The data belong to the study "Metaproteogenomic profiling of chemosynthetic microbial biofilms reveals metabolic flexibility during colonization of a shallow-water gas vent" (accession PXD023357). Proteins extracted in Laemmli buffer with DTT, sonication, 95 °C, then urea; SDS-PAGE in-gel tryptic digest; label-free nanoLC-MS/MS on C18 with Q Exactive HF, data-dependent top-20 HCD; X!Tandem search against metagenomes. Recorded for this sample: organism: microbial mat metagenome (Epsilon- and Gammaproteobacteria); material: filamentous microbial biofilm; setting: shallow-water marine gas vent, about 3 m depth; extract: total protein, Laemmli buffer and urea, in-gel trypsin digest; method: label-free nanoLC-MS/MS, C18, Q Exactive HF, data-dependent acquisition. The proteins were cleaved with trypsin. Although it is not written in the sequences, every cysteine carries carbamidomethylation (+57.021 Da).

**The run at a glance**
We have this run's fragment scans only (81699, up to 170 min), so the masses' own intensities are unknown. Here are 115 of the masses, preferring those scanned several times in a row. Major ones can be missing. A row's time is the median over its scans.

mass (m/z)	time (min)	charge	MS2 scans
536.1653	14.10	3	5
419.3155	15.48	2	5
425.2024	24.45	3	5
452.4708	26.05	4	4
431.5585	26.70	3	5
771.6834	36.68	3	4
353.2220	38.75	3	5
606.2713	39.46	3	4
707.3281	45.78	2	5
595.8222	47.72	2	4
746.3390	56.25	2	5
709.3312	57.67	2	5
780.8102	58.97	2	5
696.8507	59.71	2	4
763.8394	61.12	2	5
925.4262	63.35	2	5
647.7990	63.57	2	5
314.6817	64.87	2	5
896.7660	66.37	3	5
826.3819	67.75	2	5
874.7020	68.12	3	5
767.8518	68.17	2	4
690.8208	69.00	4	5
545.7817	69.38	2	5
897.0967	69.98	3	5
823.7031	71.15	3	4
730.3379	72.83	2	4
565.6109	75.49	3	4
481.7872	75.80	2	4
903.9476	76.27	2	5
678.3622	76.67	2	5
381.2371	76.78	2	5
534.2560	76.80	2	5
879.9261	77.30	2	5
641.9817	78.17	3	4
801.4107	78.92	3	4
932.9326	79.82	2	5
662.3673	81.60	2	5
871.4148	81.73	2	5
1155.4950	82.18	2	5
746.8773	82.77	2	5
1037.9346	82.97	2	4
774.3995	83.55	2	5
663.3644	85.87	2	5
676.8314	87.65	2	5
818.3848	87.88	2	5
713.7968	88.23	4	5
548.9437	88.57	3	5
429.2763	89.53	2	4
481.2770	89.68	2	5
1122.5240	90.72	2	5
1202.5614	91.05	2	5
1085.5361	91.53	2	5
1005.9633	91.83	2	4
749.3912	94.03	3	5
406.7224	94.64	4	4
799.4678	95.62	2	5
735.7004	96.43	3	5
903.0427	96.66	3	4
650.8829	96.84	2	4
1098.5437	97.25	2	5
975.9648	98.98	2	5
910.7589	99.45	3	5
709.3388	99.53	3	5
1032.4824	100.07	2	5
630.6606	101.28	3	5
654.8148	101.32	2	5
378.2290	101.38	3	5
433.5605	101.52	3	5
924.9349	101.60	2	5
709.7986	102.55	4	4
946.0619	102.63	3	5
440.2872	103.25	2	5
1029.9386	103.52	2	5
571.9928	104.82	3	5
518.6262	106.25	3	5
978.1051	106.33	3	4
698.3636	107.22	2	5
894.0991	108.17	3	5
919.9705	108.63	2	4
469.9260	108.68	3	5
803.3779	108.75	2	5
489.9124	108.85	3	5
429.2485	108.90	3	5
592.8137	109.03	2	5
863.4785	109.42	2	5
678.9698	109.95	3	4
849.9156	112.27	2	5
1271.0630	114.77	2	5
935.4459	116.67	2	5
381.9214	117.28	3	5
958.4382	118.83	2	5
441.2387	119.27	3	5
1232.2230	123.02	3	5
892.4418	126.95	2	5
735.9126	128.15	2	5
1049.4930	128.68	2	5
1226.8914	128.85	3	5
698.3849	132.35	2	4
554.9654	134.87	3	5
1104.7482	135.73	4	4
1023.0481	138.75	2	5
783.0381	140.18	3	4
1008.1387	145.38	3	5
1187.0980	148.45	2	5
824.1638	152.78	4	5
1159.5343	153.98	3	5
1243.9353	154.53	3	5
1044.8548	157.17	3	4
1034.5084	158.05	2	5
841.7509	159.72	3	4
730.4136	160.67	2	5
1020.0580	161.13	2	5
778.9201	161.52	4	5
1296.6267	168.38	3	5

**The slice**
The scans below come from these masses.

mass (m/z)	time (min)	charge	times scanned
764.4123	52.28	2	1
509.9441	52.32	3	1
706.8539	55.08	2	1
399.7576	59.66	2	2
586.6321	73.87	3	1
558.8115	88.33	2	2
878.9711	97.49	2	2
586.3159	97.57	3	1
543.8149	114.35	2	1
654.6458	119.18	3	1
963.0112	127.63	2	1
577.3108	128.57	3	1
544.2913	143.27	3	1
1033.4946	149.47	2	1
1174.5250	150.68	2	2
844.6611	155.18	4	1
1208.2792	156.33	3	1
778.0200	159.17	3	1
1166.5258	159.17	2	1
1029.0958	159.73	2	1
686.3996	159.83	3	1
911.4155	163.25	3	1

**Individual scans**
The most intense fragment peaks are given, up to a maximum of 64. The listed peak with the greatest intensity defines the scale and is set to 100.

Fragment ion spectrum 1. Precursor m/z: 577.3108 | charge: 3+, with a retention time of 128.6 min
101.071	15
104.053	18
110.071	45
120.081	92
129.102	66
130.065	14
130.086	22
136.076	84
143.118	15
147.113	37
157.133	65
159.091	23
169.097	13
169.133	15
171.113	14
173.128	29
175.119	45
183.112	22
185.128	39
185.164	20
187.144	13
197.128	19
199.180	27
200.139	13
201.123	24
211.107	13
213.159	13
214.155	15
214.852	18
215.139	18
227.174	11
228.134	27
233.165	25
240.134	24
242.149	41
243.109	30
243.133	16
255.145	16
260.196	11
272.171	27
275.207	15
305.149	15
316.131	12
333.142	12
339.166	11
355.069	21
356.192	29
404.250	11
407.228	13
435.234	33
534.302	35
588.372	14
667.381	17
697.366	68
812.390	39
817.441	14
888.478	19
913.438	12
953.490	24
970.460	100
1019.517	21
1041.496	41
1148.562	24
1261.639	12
Rank 1: unknown

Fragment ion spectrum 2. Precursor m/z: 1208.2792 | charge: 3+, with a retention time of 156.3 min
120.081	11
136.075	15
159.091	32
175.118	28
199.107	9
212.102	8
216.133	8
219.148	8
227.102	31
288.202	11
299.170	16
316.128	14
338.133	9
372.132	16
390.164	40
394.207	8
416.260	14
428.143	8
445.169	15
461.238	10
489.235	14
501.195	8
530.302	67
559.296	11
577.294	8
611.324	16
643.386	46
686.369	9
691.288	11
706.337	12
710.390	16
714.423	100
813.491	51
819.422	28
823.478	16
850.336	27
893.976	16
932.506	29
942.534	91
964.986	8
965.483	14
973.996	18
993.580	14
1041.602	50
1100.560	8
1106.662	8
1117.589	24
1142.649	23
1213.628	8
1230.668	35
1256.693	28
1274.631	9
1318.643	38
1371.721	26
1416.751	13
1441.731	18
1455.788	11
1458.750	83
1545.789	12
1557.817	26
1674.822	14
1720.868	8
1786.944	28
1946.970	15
Rank 1: VFSKDEIINALWEEPEYVSDNTVEVAINQIR as its M+2 isotope (confidence 0.99)
Marked peaks: 120.08 = imm F, 136.08 = imm Y, 159.09 = imm W, 175.12 = y1, 199.11 = EP-CO internal, 216.13 = SK internal, 219.15 = a2, 227.10 = EP internal, 288.20 = y2, 299.17 = INA internal, 316.13 = WE internal, 390.16 = PEY internal, 416.26 = y3, 445.17 = WEE internal, 489.24 = PEYV internal, 530.30 = y4, 559.30 = b10++, 577.29 = b5, 643.39 = y5, 686.37 = y12++, 691.29 = PEYVSD internal, 706.34 = b6, 714.42 = y6, 813.49 = y7, 819.42 = b7, 932.51 = b8, 942.53 = y8, 964.99 = y17-H2O++, 965.48 = y17-NH3++, 974.00 = y17++, 1041.60 = y9, 1100.56 = b10-NH3, 1117.59 = b10, 1142.65 = y10, 1230.67 = b11, 1256.69 = y11, 1371.72 = y12, 1416.75 = b12, 1441.73 = y13-NH3, 1458.75 = y13, 1545.79 = b13, 1557.82 = y14, 1674.82 = b14, 1720.87 = y15, 1946.97 = y17

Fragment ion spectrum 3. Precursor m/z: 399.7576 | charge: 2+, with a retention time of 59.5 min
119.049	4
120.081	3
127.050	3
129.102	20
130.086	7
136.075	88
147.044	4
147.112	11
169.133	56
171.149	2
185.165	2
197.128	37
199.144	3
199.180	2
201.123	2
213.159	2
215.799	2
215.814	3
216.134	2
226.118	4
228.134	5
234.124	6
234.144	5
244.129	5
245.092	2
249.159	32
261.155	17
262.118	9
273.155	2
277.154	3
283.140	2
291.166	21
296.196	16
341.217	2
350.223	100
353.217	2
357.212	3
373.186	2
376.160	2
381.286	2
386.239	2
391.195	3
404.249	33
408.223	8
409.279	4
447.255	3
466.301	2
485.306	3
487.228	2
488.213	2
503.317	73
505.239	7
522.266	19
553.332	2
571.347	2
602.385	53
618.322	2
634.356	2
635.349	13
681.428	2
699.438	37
Rank 1: VPVVLGSK (confidence 0.98)
Marked peaks: 129.10 = y1-H2O, 130.09 = y1-NH3, 147.11 = y1, 169.13 = a2, 171.15 = VV-CO internal, 185.17 = VL-CO internal, 197.13 = b2, 199.14 = VV internal, 213.16 = VL internal, 216.13 = y2-H2O, 234.14 = y2, 273.16 = y3-H2O, 291.17 = y3, 296.20 = b3, 341.22 = y7-H2O++, 350.22 = y7++, 357.21 = VLGS internal, 386.24 = y4-H2O, 404.25 = y4, 409.28 = PVVL internal, 466.30 = PVVLG internal, 485.31 = y5-H2O, 503.32 = y5, 553.33 = PVVLGS internal, 602.39 = y6, 681.43 = y7-H2O, 699.44 = y7

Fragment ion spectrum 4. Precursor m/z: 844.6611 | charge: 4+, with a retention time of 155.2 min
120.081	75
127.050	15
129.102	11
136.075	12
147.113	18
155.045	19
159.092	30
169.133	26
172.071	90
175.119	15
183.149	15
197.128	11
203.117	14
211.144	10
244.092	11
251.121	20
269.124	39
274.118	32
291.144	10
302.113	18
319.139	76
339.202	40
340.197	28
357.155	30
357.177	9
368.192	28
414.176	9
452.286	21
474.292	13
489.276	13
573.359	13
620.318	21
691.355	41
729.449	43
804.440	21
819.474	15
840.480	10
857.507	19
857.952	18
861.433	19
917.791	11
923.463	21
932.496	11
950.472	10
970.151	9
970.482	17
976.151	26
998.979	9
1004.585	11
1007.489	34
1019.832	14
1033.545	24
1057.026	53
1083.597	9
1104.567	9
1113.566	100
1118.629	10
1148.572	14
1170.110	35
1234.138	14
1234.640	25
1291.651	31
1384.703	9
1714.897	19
Rank 1: no peptide assigned

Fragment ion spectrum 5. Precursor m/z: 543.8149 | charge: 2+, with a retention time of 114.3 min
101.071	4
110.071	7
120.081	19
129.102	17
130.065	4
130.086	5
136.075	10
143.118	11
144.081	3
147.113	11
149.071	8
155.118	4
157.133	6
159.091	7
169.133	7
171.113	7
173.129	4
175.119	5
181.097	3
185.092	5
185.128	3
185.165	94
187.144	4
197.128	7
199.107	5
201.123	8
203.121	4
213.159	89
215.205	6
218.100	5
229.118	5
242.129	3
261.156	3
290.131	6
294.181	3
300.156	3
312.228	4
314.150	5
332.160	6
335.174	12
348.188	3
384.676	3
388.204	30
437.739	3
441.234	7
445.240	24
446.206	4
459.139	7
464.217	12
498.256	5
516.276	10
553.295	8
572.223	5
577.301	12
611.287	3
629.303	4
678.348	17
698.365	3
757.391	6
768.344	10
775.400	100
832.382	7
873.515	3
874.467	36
Rank 1: VIVPTLEGMK (confidence 0.99)
Marked peaks: 129.10 = y1-H2O, 130.09 = y1-NH3, 147.11 = y1, 169.13 = VP-CO internal, 171.11 = PT-CO internal, 181.10 = PT-H2O internal, 185.17 = a2, 197.13 = VP internal, 199.11 = PT internal, 213.16 = b2, 300.16 = LEG internal, 312.23 = b3, 335.17 = y3, 388.20 = y7++, 437.74 = y8++, 441.23 = PTLE internal, 446.21 = y4-H2O, 464.22 = y4, 498.26 = PTLEG internal, 577.30 = y5, 678.35 = y6, 757.39 = y7-H2O, 775.40 = y7, 874.47 = y8

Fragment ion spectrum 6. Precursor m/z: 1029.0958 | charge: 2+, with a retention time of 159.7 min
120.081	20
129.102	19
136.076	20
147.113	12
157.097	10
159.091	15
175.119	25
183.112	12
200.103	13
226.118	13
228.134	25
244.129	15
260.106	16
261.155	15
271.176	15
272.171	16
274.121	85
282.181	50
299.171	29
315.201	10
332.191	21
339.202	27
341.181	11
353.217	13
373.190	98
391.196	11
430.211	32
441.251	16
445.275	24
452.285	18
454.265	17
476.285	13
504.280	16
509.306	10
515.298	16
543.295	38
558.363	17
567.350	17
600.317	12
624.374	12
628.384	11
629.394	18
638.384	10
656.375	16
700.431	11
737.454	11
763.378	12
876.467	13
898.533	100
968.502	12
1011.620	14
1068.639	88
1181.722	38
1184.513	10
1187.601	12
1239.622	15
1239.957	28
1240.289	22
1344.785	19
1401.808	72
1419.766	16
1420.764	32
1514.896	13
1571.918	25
Rank 1: ICVIGLGYIGLPTAALLANK (confidence 0.99)
Marked peaks: 129.10 = y1-H2O, 136.08 = imm Y, 147.11 = y1, 228.13 = GLG internal, 244.13 = y2-NH3, 260.11 = CV internal, 261.16 = y2, 274.12 = b2, 299.17 = LAN internal, 332.19 = y3, 341.18 = PTAA internal, 373.19 = b3, 391.20 = GLGY internal, 430.21 = CVIG internal, 445.28 = y4, 454.27 = PTAAL internal, 515.30 = a5, 543.30 = b5, 558.36 = y5, 567.35 = PTAALL internal, 628.38 = a6, 629.39 = y6, 656.38 = b6, 700.43 = y7, 876.47 = b8, 898.53 = y9, 1011.62 = y10, 1068.64 = y11, 1181.72 = y12, 1344.79 = y13, 1401.81 = y14, 1514.90 = y15, 1571.92 = y16

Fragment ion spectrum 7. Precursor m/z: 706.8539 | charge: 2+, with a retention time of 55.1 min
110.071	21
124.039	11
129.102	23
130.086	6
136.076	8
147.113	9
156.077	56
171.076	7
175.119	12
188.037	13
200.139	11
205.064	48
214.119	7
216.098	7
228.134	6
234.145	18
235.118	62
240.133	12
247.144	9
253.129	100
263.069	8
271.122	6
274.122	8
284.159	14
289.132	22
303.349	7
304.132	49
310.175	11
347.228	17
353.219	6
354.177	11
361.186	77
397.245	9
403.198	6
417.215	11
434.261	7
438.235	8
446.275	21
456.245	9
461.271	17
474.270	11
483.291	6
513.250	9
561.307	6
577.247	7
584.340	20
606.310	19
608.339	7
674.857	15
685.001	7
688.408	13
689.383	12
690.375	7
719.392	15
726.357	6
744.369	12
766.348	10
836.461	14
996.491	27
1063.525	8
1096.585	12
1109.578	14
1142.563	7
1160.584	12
Rank 1: GM[+15.9949]VLCKPGSITPH (confidence 0.99)
Marked peaks: 110.07 = imm H, 156.08 = y1, 205.06 = b2, 235.12 = y2-H2O, 240.13 = b3-CH4SO, 253.13 = y2, 304.13 = b3, 353.22 = b4-CH4SO, 354.18 = y3, 417.22 = b4, 456.25 = PGSIT internal, 513.25 = b5-CH4SO, 577.25 = b5, 674.86 = parent-CH4SO++, 836.46 = y8, 996.49 = y9, 1096.59 = b11-CH4SO, 1109.58 = y10, 1142.56 = b11-H2O, 1160.58 = b11

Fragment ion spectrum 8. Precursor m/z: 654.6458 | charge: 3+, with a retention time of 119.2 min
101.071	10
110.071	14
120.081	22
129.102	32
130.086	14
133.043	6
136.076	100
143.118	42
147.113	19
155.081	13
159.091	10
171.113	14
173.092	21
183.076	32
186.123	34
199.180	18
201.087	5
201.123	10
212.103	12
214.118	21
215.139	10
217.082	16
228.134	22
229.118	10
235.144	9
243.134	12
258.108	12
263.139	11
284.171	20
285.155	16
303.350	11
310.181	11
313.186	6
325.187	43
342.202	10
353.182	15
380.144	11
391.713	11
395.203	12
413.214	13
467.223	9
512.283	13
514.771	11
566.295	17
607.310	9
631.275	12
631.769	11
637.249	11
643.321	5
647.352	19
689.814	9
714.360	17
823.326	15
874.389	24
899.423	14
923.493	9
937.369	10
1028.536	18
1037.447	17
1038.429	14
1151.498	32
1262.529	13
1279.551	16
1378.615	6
Rank 1: EAGINVVQNYCAMVEHK (confidence 0.99)
Marked peaks: 101.07 = imm Q, 110.07 = imm H, 129.10 = y1-H2O, 130.09 = y1-NH3, 133.04 = imm C(cam), 136.08 = imm Y, 143.12 = GI-CO internal, 147.11 = y1, 171.11 = GI internal, 173.09 = a2, 183.08 = b2-H2O, 186.12 = NV-CO internal, 201.09 = b2, 201.12 = VE-CO internal, 214.12 = NV internal, 228.13 = IN internal, 229.12 = VE internal, 258.11 = b3, 284.17 = y2, 285.16 = GIN internal, 313.19 = NVV internal, 353.18 = b4-H2O, 395.20 = y3-H2O, 413.21 = y3, 467.22 = b5-H2O, 512.28 = y4, 566.30 = b6-H2O, 631.28 = y10-H2O++, 631.77 = y10-NH3++, 643.32 = y5, 689.81 = y11++, 714.36 = y6, 874.39 = y7, 1037.45 = y8, 1151.50 = y9, 1262.53 = y10-NH3, 1279.55 = y10, 1378.62 = y11

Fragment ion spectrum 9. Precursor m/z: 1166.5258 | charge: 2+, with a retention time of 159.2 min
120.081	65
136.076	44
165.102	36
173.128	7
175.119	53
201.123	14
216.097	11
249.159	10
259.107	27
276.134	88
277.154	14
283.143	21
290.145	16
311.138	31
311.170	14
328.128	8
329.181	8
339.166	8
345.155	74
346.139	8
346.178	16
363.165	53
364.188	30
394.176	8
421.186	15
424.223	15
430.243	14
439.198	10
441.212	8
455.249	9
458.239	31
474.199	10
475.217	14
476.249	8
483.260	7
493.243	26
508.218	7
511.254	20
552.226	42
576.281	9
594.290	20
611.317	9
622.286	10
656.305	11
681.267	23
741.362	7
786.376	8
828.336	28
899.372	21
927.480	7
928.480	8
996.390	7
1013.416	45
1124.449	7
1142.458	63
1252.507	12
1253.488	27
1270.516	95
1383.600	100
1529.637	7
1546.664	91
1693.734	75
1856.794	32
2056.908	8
Rank 1: FQSLYFYLQENAFEMMDR (confidence 0.99)
Marked peaks: 120.08 = imm F, 136.08 = imm Y, 173.13 = SL-CO internal, 175.12 = y1, 201.12 = SL internal, 216.10 = QS internal, 249.16 = LY-CO internal, 259.11 = b2-NH3, 276.13 = b2, 277.15 = LY internal, 283.14 = YF-CO internal, 290.15 = y2, 311.14 = YF internal, 311.17 = QSL-H2O internal, 329.18 = QSL internal, 345.16 = b3-H2O, 346.14 = b3-NH3, 346.18 = SLY-H2O internal, 363.17 = b3, 364.19 = SLY internal, 421.19 = y3, 424.22 = LYF internal, 458.24 = b4-H2O, 474.20 = YFY internal, 476.25 = b4, 511.25 = SLYF internal, 552.23 = y4, 622.29 = b5-NH3, 681.27 = y5, 786.38 = b6, 828.34 = y6, 899.37 = y7, 996.39 = y8-NH3, 1013.42 = y8, 1124.45 = y9-H2O, 1142.46 = y9, 1252.51 = y10-H2O, 1253.49 = y10-NH3, 1270.52 = y10, 1383.60 = y11, 1529.64 = y12-NH3, 1546.66 = y12, 1693.73 = y13, 1856.79 = y14, 2056.91 = y16

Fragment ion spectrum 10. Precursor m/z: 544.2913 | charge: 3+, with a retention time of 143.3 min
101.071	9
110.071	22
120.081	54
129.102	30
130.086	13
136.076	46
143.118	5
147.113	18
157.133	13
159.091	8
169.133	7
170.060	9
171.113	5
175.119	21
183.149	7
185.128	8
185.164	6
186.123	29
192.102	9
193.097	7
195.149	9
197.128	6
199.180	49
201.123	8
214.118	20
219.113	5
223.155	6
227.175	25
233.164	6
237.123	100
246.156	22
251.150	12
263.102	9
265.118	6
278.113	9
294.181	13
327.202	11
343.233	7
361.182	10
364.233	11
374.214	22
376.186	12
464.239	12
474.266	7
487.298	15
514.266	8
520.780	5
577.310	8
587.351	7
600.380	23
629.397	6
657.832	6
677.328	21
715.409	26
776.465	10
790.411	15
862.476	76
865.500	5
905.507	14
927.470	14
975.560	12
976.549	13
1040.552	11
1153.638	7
Rank 1: TYNVLLHIYGYFK (confidence 0.99)
Marked peaks: 110.07 = imm H, 120.08 = imm F, 129.10 = y1-H2O, 130.09 = y1-NH3, 136.08 = imm Y, 147.11 = y1, 237.12 = a2, 265.12 = b2, 294.18 = y2, 327.20 = NVL internal, 364.23 = LLH internal, 464.24 = y7++, 514.27 = y4, 520.78 = y8++, 677.33 = y5, 790.41 = y6, 927.47 = y7, 1040.55 = y8, 1153.64 = y9

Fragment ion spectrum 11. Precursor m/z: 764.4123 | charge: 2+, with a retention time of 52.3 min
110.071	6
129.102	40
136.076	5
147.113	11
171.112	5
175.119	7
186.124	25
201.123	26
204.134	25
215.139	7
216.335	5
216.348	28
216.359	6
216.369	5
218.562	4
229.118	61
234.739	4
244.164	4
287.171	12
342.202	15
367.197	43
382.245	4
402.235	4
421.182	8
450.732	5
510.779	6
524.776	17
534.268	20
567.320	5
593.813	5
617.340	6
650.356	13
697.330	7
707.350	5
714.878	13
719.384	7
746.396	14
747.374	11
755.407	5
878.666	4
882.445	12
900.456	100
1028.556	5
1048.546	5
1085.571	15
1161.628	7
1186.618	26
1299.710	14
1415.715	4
Rank 1: VELTGKPGEHIYGK (confidence 0.99)
Marked peaks: 110.07 = imm H, 129.10 = y1-H2O, 136.08 = imm Y, 147.11 = y1, 186.12 = y2-H2O, 201.12 = a2, 204.13 = y2, 215.14 = LT internal, 229.12 = b2, 287.17 = TGK internal, 342.20 = b3, 367.20 = y3, 421.18 = PGEH internal, 450.73 = y8++, 524.78 = b10++, 534.27 = PGEHI internal, 593.81 = y11++, 617.34 = y5, 650.36 = y12++, 697.33 = PGEHIY internal, 714.88 = y13++, 755.41 = parent-H2O++, 882.45 = y8-H2O, 900.46 = y8, 1028.56 = y9, 1048.55 = b10, 1085.57 = y10, 1161.63 = b11, 1186.62 = y11, 1299.71 = y12

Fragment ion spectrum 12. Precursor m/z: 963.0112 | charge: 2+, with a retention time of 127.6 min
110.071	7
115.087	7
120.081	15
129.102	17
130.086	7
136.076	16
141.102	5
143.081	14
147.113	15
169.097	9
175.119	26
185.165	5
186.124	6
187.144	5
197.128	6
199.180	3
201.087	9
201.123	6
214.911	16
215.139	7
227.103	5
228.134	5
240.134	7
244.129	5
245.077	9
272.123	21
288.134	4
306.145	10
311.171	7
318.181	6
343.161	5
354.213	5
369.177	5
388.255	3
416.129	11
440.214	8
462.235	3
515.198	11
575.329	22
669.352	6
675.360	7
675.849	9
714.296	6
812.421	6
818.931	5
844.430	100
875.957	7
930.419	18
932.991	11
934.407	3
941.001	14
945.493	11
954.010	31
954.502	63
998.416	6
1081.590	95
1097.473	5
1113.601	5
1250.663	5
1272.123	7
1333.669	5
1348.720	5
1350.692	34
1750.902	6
Rank 1: GFTLRPGDGVIHSWLNR (confidence 0.99)
Marked peaks: 110.07 = imm H, 120.08 = imm F, 175.12 = y1, 187.14 = TL-CO internal, 197.13 = TL-H2O internal, 215.14 = TL internal, 228.13 = LN internal, 272.12 = DGV internal, 288.13 = b3-H2O, 306.15 = b3, 575.33 = b5, 669.35 = b13++, 675.36 = y5, 675.85 = y12++, 812.42 = y6, 818.93 = b15++, 844.43 = b8, 875.96 = b16++, 954.01 = parent-H2O++, 954.50 = parent-NH3++, 1081.59 = y9, 1113.60 = b11, 1250.66 = b12, 1333.67 = y12-NH3, 1350.69 = y12, 1750.90 = b16

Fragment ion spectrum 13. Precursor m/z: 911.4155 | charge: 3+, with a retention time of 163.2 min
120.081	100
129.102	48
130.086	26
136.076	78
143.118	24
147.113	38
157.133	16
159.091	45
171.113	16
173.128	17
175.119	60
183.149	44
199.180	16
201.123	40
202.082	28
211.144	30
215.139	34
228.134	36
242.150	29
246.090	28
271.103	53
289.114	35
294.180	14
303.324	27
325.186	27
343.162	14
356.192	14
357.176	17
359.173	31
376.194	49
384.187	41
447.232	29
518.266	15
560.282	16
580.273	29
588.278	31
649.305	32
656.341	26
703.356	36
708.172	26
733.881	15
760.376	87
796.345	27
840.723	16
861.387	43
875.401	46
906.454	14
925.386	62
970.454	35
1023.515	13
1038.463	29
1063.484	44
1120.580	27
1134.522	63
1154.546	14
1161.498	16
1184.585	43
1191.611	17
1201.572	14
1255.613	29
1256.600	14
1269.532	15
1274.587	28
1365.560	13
Rank 1: SNSLWPLTYGLACCAIEM[+15.9949]MAAGGSR (confidence 0.95)
Marked peaks: 136.08 = imm Y, 159.09 = imm W, 175.12 = y1, 202.08 = b2, 242.15 = GLA internal, 271.10 = b3-H2O, 289.11 = b3, 376.19 = y4, 384.19 = b4-H2O, 447.23 = y5, 518.27 = y6, 560.28 = a5, 588.28 = b5, 649.31 = y7, 796.35 = y8, 861.39 = y9-CH4SO, 925.39 = y9, 1038.46 = y10, 1269.53 = y12, 1365.56 = y13-CH4SO

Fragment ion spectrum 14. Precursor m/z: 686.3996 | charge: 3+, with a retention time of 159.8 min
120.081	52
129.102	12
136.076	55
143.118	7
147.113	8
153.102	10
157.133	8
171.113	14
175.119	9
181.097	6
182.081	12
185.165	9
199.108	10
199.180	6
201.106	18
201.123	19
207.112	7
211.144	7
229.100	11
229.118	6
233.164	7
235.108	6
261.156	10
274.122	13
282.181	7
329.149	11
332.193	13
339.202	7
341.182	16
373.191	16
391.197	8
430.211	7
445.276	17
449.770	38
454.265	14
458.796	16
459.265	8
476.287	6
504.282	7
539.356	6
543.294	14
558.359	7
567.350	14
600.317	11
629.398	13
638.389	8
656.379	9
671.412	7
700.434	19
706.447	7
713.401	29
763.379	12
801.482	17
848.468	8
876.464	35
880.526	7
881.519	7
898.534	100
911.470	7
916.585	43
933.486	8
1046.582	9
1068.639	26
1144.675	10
The same neutral mass as scan 6, in a different charge state and at about the same time. Shared peaks include scan 6's y2, y3, y4, y5, y6, y7, y9 and y11.
Rank 1: ICVIGLGYIGLPTAALLANK (confidence 0.99)
Marked peaks: 129.10 = y1-H2O, 136.08 = imm Y, 143.12 = IG-CO internal, 147.11 = y1, 171.11 = IG internal, 181.10 = PT-H2O internal, 199.11 = PT internal, 211.14 = LP internal, 261.16 = y2, 274.12 = b2, 332.19 = y3, 341.18 = PTAA internal, 373.19 = b3, 391.20 = GLGY internal, 430.21 = CVIG internal, 445.28 = y4, 449.77 = y9++, 454.27 = PTAAL internal, 543.29 = b5, 558.36 = y5, 567.35 = PTAALL internal, 629.40 = y6, 656.38 = b6, 700.43 = y7, 713.40 = b7, 801.48 = y8, 848.47 = a8, 876.46 = b8, 880.53 = y9-H2O, 898.53 = y9, 1068.64 = y11

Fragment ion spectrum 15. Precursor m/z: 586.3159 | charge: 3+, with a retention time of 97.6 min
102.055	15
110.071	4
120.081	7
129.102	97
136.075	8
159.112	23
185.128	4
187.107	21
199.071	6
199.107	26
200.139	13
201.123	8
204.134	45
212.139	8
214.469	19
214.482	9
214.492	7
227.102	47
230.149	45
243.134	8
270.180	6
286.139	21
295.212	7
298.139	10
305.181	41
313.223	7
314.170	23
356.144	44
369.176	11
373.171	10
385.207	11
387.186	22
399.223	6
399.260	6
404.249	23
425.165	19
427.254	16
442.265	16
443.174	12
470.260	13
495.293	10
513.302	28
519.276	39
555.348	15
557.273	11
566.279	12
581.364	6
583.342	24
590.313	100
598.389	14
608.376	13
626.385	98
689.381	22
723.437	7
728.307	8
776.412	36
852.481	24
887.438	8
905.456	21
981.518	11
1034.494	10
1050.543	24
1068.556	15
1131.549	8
Rank 1: AKLEALPEESVADVTKG (confidence 0.99)
Marked peaks: 102.06 = imm E, 185.13 = AL internal, 187.11 = y2-NH3, 199.11 = PE-CO internal, 200.14 = b2, 201.12 = VT internal, 204.13 = y2, 212.14 = TK-H2O internal, 227.10 = PE internal, 230.15 = TK internal, 243.13 = LE internal, 286.14 = VAD internal, 295.21 = b3-H2O, 305.18 = y3, 313.22 = b3, 314.17 = LEA internal, 356.14 = PEE internal, 373.17 = SVAD internal, 385.21 = VADV internal, 387.19 = ESVA internal, 404.25 = y4, 427.25 = LEAL internal, 442.27 = b4, 443.17 = PEES internal, 495.29 = b5-H2O, 513.30 = b5, 519.28 = y5, 557.27 = y11-H2O++, 566.28 = y11++, 590.31 = y6, 598.39 = a6, 608.38 = b6-H2O, 626.39 = b6, 689.38 = y7, 723.44 = b7, 776.41 = y8, 852.48 = b8, 887.44 = y9-H2O, 905.46 = y9, 981.52 = b9, 1034.49 = y10, 1050.54 = b10-H2O, 1068.56 = b10, 1131.55 = y11

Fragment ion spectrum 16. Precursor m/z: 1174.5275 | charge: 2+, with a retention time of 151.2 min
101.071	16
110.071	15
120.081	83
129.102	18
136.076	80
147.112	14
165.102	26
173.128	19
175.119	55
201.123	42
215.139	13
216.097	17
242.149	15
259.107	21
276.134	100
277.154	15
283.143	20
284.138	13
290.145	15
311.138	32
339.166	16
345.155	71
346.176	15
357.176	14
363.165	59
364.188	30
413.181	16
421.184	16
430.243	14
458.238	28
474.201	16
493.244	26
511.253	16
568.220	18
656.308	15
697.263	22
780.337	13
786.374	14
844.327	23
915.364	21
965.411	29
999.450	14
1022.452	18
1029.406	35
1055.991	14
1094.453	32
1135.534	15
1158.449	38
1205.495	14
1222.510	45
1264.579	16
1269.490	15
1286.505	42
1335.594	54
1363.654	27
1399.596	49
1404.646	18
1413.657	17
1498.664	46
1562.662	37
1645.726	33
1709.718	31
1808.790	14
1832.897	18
Relative to scan 9, the neutral mass is about 16.00 Da heavier. Shared peaks include that scan's b2, b3, b6, y1, y2 and y3. Shifted by that mass: that scan's y4 to 568.22, y5 to 697.26, y6 to 844.33, y7 to 915.36, y8 to 1029.41.
Rank 1: FQSLYFYLQENAFEM[+15.9949]MDR (confidence 0.90); else FQSLYFYLQENAFEMM[+15.9949]DR (confidence 0.05)
Marked peaks for the first candidate: 101.07 = imm Q, 120.08 = imm F, 136.08 = imm Y, 173.13 = SL-CO internal, 175.12 = y1, 201.12 = SL internal, 216.10 = QS internal, 242.15 = LQ internal, 259.11 = b2-NH3, 276.13 = b2, 277.15 = LY internal, 283.14 = YF-CO internal, 290.15 = y2, 311.14 = YF internal, 345.16 = b3-H2O, 346.18 = SLY-H2O internal, 363.17 = b3, 364.19 = SLY internal, 421.18 = y3, 458.24 = b4-H2O, 474.20 = YFY internal, 511.25 = SLYF internal, 568.22 = y4, 697.26 = y5, 780.34 = y6-CH4SO, 786.37 = b6, 844.33 = y6, 915.36 = y7, 965.41 = y8-CH4SO, 1029.41 = y8, 1094.45 = y9-CH4SO, 1158.45 = y9, 1222.51 = y10-CH4SO, 1269.49 = y10-NH3, 1286.51 = y10, 1335.59 = y11-CH4SO, 1399.60 = y11, 1498.66 = y12-CH4SO, 1562.66 = y12, 1645.73 = y13-CH4SO, 1709.72 = y13, 1808.79 = y14-CH4SO

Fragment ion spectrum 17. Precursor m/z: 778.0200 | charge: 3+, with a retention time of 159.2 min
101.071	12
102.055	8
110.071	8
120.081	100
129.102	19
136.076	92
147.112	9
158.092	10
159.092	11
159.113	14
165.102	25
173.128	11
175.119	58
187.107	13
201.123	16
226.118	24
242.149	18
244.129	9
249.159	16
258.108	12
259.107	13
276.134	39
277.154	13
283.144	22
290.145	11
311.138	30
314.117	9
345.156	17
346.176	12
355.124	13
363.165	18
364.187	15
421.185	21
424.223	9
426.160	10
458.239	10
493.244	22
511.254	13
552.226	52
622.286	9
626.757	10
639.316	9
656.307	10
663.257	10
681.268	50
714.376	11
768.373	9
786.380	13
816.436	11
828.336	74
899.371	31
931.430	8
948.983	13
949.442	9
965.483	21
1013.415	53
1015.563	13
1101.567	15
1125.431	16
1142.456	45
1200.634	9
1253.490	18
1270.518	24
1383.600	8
Same neutral mass as scan 9, in a different charge state and at about the same time. Recurring here: scan 9's y4, y5, y6, y7, y8, y9, y10 and y11.
Rank 1: FQSLYFYLQENAFEMMDR (confidence 0.99)
Marked peaks: 101.07 = imm Q, 102.06 = imm E, 120.08 = imm F, 136.08 = imm Y, 158.09 = y1-NH3, 173.13 = SL-CO internal, 175.12 = y1, 201.12 = SL internal, 242.15 = LQ internal, 249.16 = LY-CO internal, 258.11 = QE internal, 259.11 = b2-NH3, 276.13 = b2, 277.15 = LY internal, 283.14 = YF-CO internal, 290.15 = y2, 311.14 = YF internal, 345.16 = b3-H2O, 346.18 = SLY-H2O internal, 363.17 = b3, 364.19 = SLY internal, 421.19 = y3, 424.22 = LYF internal, 458.24 = b4-H2O, 511.25 = SLYF internal, 552.23 = y4, 622.29 = b5-NH3, 626.76 = y10-H2O++, 639.32 = b5, 663.26 = y5-H2O, 681.27 = y5, 768.37 = b6-H2O, 786.38 = b6, 828.34 = y6, 899.37 = y7, 931.43 = b7-H2O, 949.44 = b7, 1013.42 = y8, 1125.43 = y9-NH3, 1142.46 = y9, 1253.49 = y10-NH3, 1270.52 = y10, 1383.60 = y11

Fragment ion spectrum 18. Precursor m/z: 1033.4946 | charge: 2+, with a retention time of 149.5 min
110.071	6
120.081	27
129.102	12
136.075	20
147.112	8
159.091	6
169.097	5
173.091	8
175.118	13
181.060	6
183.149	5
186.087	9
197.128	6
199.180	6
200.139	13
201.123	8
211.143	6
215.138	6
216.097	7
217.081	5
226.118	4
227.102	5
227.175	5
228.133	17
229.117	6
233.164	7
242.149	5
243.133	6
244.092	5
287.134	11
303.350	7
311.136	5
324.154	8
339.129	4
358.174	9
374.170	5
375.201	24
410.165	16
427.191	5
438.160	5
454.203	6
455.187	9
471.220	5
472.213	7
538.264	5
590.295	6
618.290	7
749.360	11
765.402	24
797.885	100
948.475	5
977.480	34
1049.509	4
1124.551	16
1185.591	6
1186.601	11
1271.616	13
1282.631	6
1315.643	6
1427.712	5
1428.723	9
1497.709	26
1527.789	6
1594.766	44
Rank 1: TANANPPEFFPDWSFGLR (confidence 0.99)
Marked peaks: 120.08 = imm F, 159.09 = imm W, 173.09 = b2, 175.12 = y1, 186.09 = AN internal, 227.10 = PE internal, 287.13 = b3, 324.15 = PPE internal, 358.17 = b4, 374.17 = PEF internal, 454.20 = b5-H2O, 455.19 = b5-NH3, 471.22 = PPEF internal, 472.21 = b5, 618.29 = PPEFF internal, 749.36 = y12++, 765.40 = y6, 797.89 = y13++, 977.48 = y8, 1124.55 = y9, 1271.62 = y10, 1497.71 = y12, 1594.77 = y13

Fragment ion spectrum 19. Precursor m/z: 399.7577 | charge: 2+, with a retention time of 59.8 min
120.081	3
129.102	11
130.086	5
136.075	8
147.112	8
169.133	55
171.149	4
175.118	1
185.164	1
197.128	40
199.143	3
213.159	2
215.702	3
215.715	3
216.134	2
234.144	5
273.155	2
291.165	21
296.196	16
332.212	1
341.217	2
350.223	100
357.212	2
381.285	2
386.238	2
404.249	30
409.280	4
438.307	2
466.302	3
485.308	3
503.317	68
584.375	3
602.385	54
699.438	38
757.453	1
The same precursor as scan 3 and at about the same time. Shared peaks include scan 3's y1, y2, y3, y4, y5, y6, y7 and y7++.
Rank 1: VPVVLGSK (confidence 0.98)
Marked peaks: 129.10 = y1-H2O, 130.09 = y1-NH3, 147.11 = y1, 169.13 = a2, 171.15 = VV-CO internal, 185.16 = VL-CO internal, 197.13 = b2, 199.14 = VV internal, 213.16 = VL internal, 216.13 = y2-H2O, 234.14 = y2, 273.16 = y3-H2O, 291.17 = y3, 296.20 = b3, 341.22 = y7-H2O++, 350.22 = y7++, 357.21 = VLGS internal, 386.24 = y4-H2O, 404.25 = y4, 409.28 = PVVL internal, 466.30 = PVVLG internal, 485.31 = y5-H2O, 503.32 = y5, 584.38 = y6-H2O, 602.39 = y6, 699.44 = y7

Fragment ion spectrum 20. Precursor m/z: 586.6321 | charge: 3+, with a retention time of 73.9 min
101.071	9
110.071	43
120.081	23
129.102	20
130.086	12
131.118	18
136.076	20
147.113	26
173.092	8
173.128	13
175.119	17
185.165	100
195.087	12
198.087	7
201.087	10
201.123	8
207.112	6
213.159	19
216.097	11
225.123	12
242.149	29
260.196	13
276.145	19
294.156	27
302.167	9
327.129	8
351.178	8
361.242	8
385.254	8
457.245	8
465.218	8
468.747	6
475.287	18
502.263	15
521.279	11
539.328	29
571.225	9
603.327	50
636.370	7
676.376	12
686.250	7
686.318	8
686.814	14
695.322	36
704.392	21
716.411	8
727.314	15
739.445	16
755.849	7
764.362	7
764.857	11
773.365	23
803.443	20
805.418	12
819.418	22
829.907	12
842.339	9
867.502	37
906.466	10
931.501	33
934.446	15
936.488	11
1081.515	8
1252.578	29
Rank 1: VIGVHGNFDDTQNTLK (confidence 0.99)
Marked peaks: 101.07 = imm Q, 110.07 = imm H, 120.08 = imm F, 129.10 = y1-H2O, 130.09 = y1-NH3, 147.11 = y1, 185.17 = a2, 195.09 = HG internal, 198.09 = NT-H2O internal, 213.16 = b2, 216.10 = NT internal, 260.20 = y2, 294.16 = GVH internal, 351.18 = GVHG internal, 361.24 = y3, 475.29 = y4, 686.32 = y12-H2O++, 686.81 = y12-NH3++, 695.32 = y12++, 704.39 = y6, 764.36 = y14-H2O++, 764.86 = y14-NH3++, 773.37 = y14++, 819.42 = y7, 829.91 = y15++, 934.45 = y8, 1081.52 = y9, 1252.58 = y11

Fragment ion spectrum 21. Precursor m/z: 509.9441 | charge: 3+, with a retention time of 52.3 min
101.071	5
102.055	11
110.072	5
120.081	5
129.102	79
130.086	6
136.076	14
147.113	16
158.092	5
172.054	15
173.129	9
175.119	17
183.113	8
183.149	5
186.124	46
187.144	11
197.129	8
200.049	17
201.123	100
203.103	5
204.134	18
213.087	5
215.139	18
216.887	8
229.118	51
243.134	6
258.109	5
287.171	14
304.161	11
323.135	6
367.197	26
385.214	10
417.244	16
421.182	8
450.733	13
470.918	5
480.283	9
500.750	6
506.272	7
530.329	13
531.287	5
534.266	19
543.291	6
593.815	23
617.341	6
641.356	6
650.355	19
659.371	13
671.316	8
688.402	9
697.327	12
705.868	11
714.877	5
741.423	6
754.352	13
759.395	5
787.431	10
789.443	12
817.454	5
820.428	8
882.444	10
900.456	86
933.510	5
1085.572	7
The same neutral mass as scan 11, in a different charge state and at about the same time. The peaks in common include that scan's y3, y5, y8, y8++, y10, y11++, y12++ and y13++.
Rank 1: VELTGKPGEHIYGK (confidence 0.99)
Marked peaks: 102.06 = imm E, 110.07 = imm H, 129.10 = y1-H2O, 130.09 = y1-NH3, 136.08 = imm Y, 147.11 = y1, 186.12 = y2-H2O, 187.14 = LT-CO internal, 197.13 = LT-H2O internal, 201.12 = a2, 204.13 = y2, 215.14 = LT internal, 229.12 = b2, 243.13 = EL internal, 287.17 = TGK internal, 367.20 = y3, 421.18 = PGEH internal, 450.73 = y8++, 480.28 = y4, 534.27 = PGEHI internal, 543.29 = y10++, 593.82 = y11++, 617.34 = y5, 641.36 = y12-H2O++, 650.36 = y12++, 697.33 = PGEHIY internal, 705.87 = y13-H2O++, 714.88 = y13++, 882.44 = y8-H2O, 900.46 = y8, 1085.57 = y10

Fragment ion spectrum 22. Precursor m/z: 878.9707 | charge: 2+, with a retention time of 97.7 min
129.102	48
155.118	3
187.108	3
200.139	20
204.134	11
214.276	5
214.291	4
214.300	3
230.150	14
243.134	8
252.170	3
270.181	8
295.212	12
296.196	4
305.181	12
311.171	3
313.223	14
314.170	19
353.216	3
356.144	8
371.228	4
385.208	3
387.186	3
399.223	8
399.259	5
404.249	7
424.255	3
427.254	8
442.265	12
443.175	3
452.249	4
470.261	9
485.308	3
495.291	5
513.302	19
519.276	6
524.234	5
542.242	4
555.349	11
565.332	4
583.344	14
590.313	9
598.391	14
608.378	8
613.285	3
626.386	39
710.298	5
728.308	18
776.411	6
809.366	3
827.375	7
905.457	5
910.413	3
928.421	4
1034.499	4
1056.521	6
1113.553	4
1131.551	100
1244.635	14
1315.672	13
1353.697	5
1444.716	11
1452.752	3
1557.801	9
Same neutral mass as scan 15, in a different charge state and at about the same time. Recurring here: that scan's y3, y4, y5, y6, y8, y9, y10 and y11.
Rank 1: AKLEALPEESVADVTKG (confidence 0.99)
Marked peaks: 187.11 = y2-NH3, 200.14 = b2, 204.13 = y2, 230.15 = TK internal, 243.13 = LE internal, 295.21 = b3-H2O, 296.20 = b3-NH3, 305.18 = y3, 313.22 = b3, 314.17 = LEA internal, 353.22 = KLE-H2O internal, 356.14 = PEE internal, 371.23 = KLE internal, 385.21 = VADV internal, 387.19 = ESVA internal, 404.25 = y4, 424.26 = b4-H2O, 427.25 = LEAL internal, 442.27 = b4, 443.18 = PEES internal, 485.31 = a5, 495.29 = b5-H2O, 513.30 = b5, 519.28 = y5, 542.24 = PEESV internal, 590.31 = y6, 598.39 = a6, 608.38 = b6-H2O, 613.29 = PEESVA internal, 626.39 = b6, 776.41 = y8, 905.46 = y9, 1034.50 = y10, 1131.55 = y11, 1244.64 = y12, 1315.67 = y13, 1353.70 = b13, 1444.72 = y14, 1452.75 = b14, 1557.80 = y15

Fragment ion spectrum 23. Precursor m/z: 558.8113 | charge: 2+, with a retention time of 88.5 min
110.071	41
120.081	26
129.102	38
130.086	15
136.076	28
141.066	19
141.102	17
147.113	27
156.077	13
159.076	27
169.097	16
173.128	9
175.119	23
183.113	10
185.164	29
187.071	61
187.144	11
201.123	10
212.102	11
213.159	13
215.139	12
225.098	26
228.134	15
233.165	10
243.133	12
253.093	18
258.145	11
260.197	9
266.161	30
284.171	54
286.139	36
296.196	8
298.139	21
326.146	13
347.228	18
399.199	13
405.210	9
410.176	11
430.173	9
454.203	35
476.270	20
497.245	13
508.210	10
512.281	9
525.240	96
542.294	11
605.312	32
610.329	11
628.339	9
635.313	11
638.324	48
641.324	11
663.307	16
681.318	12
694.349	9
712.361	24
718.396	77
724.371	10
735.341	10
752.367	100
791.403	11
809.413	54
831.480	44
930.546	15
Rank 1: GEVIIEESLK (confidence 0.99)
Marked peaks: 129.10 = y1-H2O, 130.09 = y1-NH3, 147.11 = y1, 159.08 = a2, 187.07 = b2, 258.15 = a3, 260.20 = y2, 286.14 = b3, 347.23 = y3, 476.27 = y4, 605.31 = y5, 718.40 = y6, 831.48 = y7, 930.55 = y8

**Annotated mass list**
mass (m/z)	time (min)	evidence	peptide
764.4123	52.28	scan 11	VELTGKPGEHIYGK
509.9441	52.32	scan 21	VELTGKPGEHIYGK
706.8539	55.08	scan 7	GM[+15.9949]VLCKPGSITPH
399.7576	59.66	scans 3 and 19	VPVVLGSK
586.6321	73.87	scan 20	VIGVHGNFDDTQNTLK
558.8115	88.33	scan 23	GEVIIEESLK
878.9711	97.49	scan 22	AKLEALPEESVADVTKG
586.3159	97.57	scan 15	AKLEALPEESVADVTKG
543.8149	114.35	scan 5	VIVPTLEGMK
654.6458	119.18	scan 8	EAGINVVQNYCAMVEHK
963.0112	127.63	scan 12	GFTLRPGDGVIHSWLNR
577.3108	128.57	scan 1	not assigned
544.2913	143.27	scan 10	TYNVLLHIYGYFK
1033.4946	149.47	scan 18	TANANPPEFFPDWSFGLR
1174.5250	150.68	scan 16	FQSLYFYLQENAFEM[+15.9949]MDR (site uncertain)
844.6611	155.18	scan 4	not assigned
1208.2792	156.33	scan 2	VFSKDEIINALWEEPEYVSDNTVEVAINQIR as its M+2 isotope
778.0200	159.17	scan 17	FQSLYFYLQENAFEMMDR
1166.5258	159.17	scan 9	FQSLYFYLQENAFEMMDR
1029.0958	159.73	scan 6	ICVIGLGYIGLPTAALLANK
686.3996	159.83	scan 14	ICVIGLGYIGLPTAALLANK
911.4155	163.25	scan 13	SNSLWPLTYGLACCAIEM[+15.9949]MAAGGSR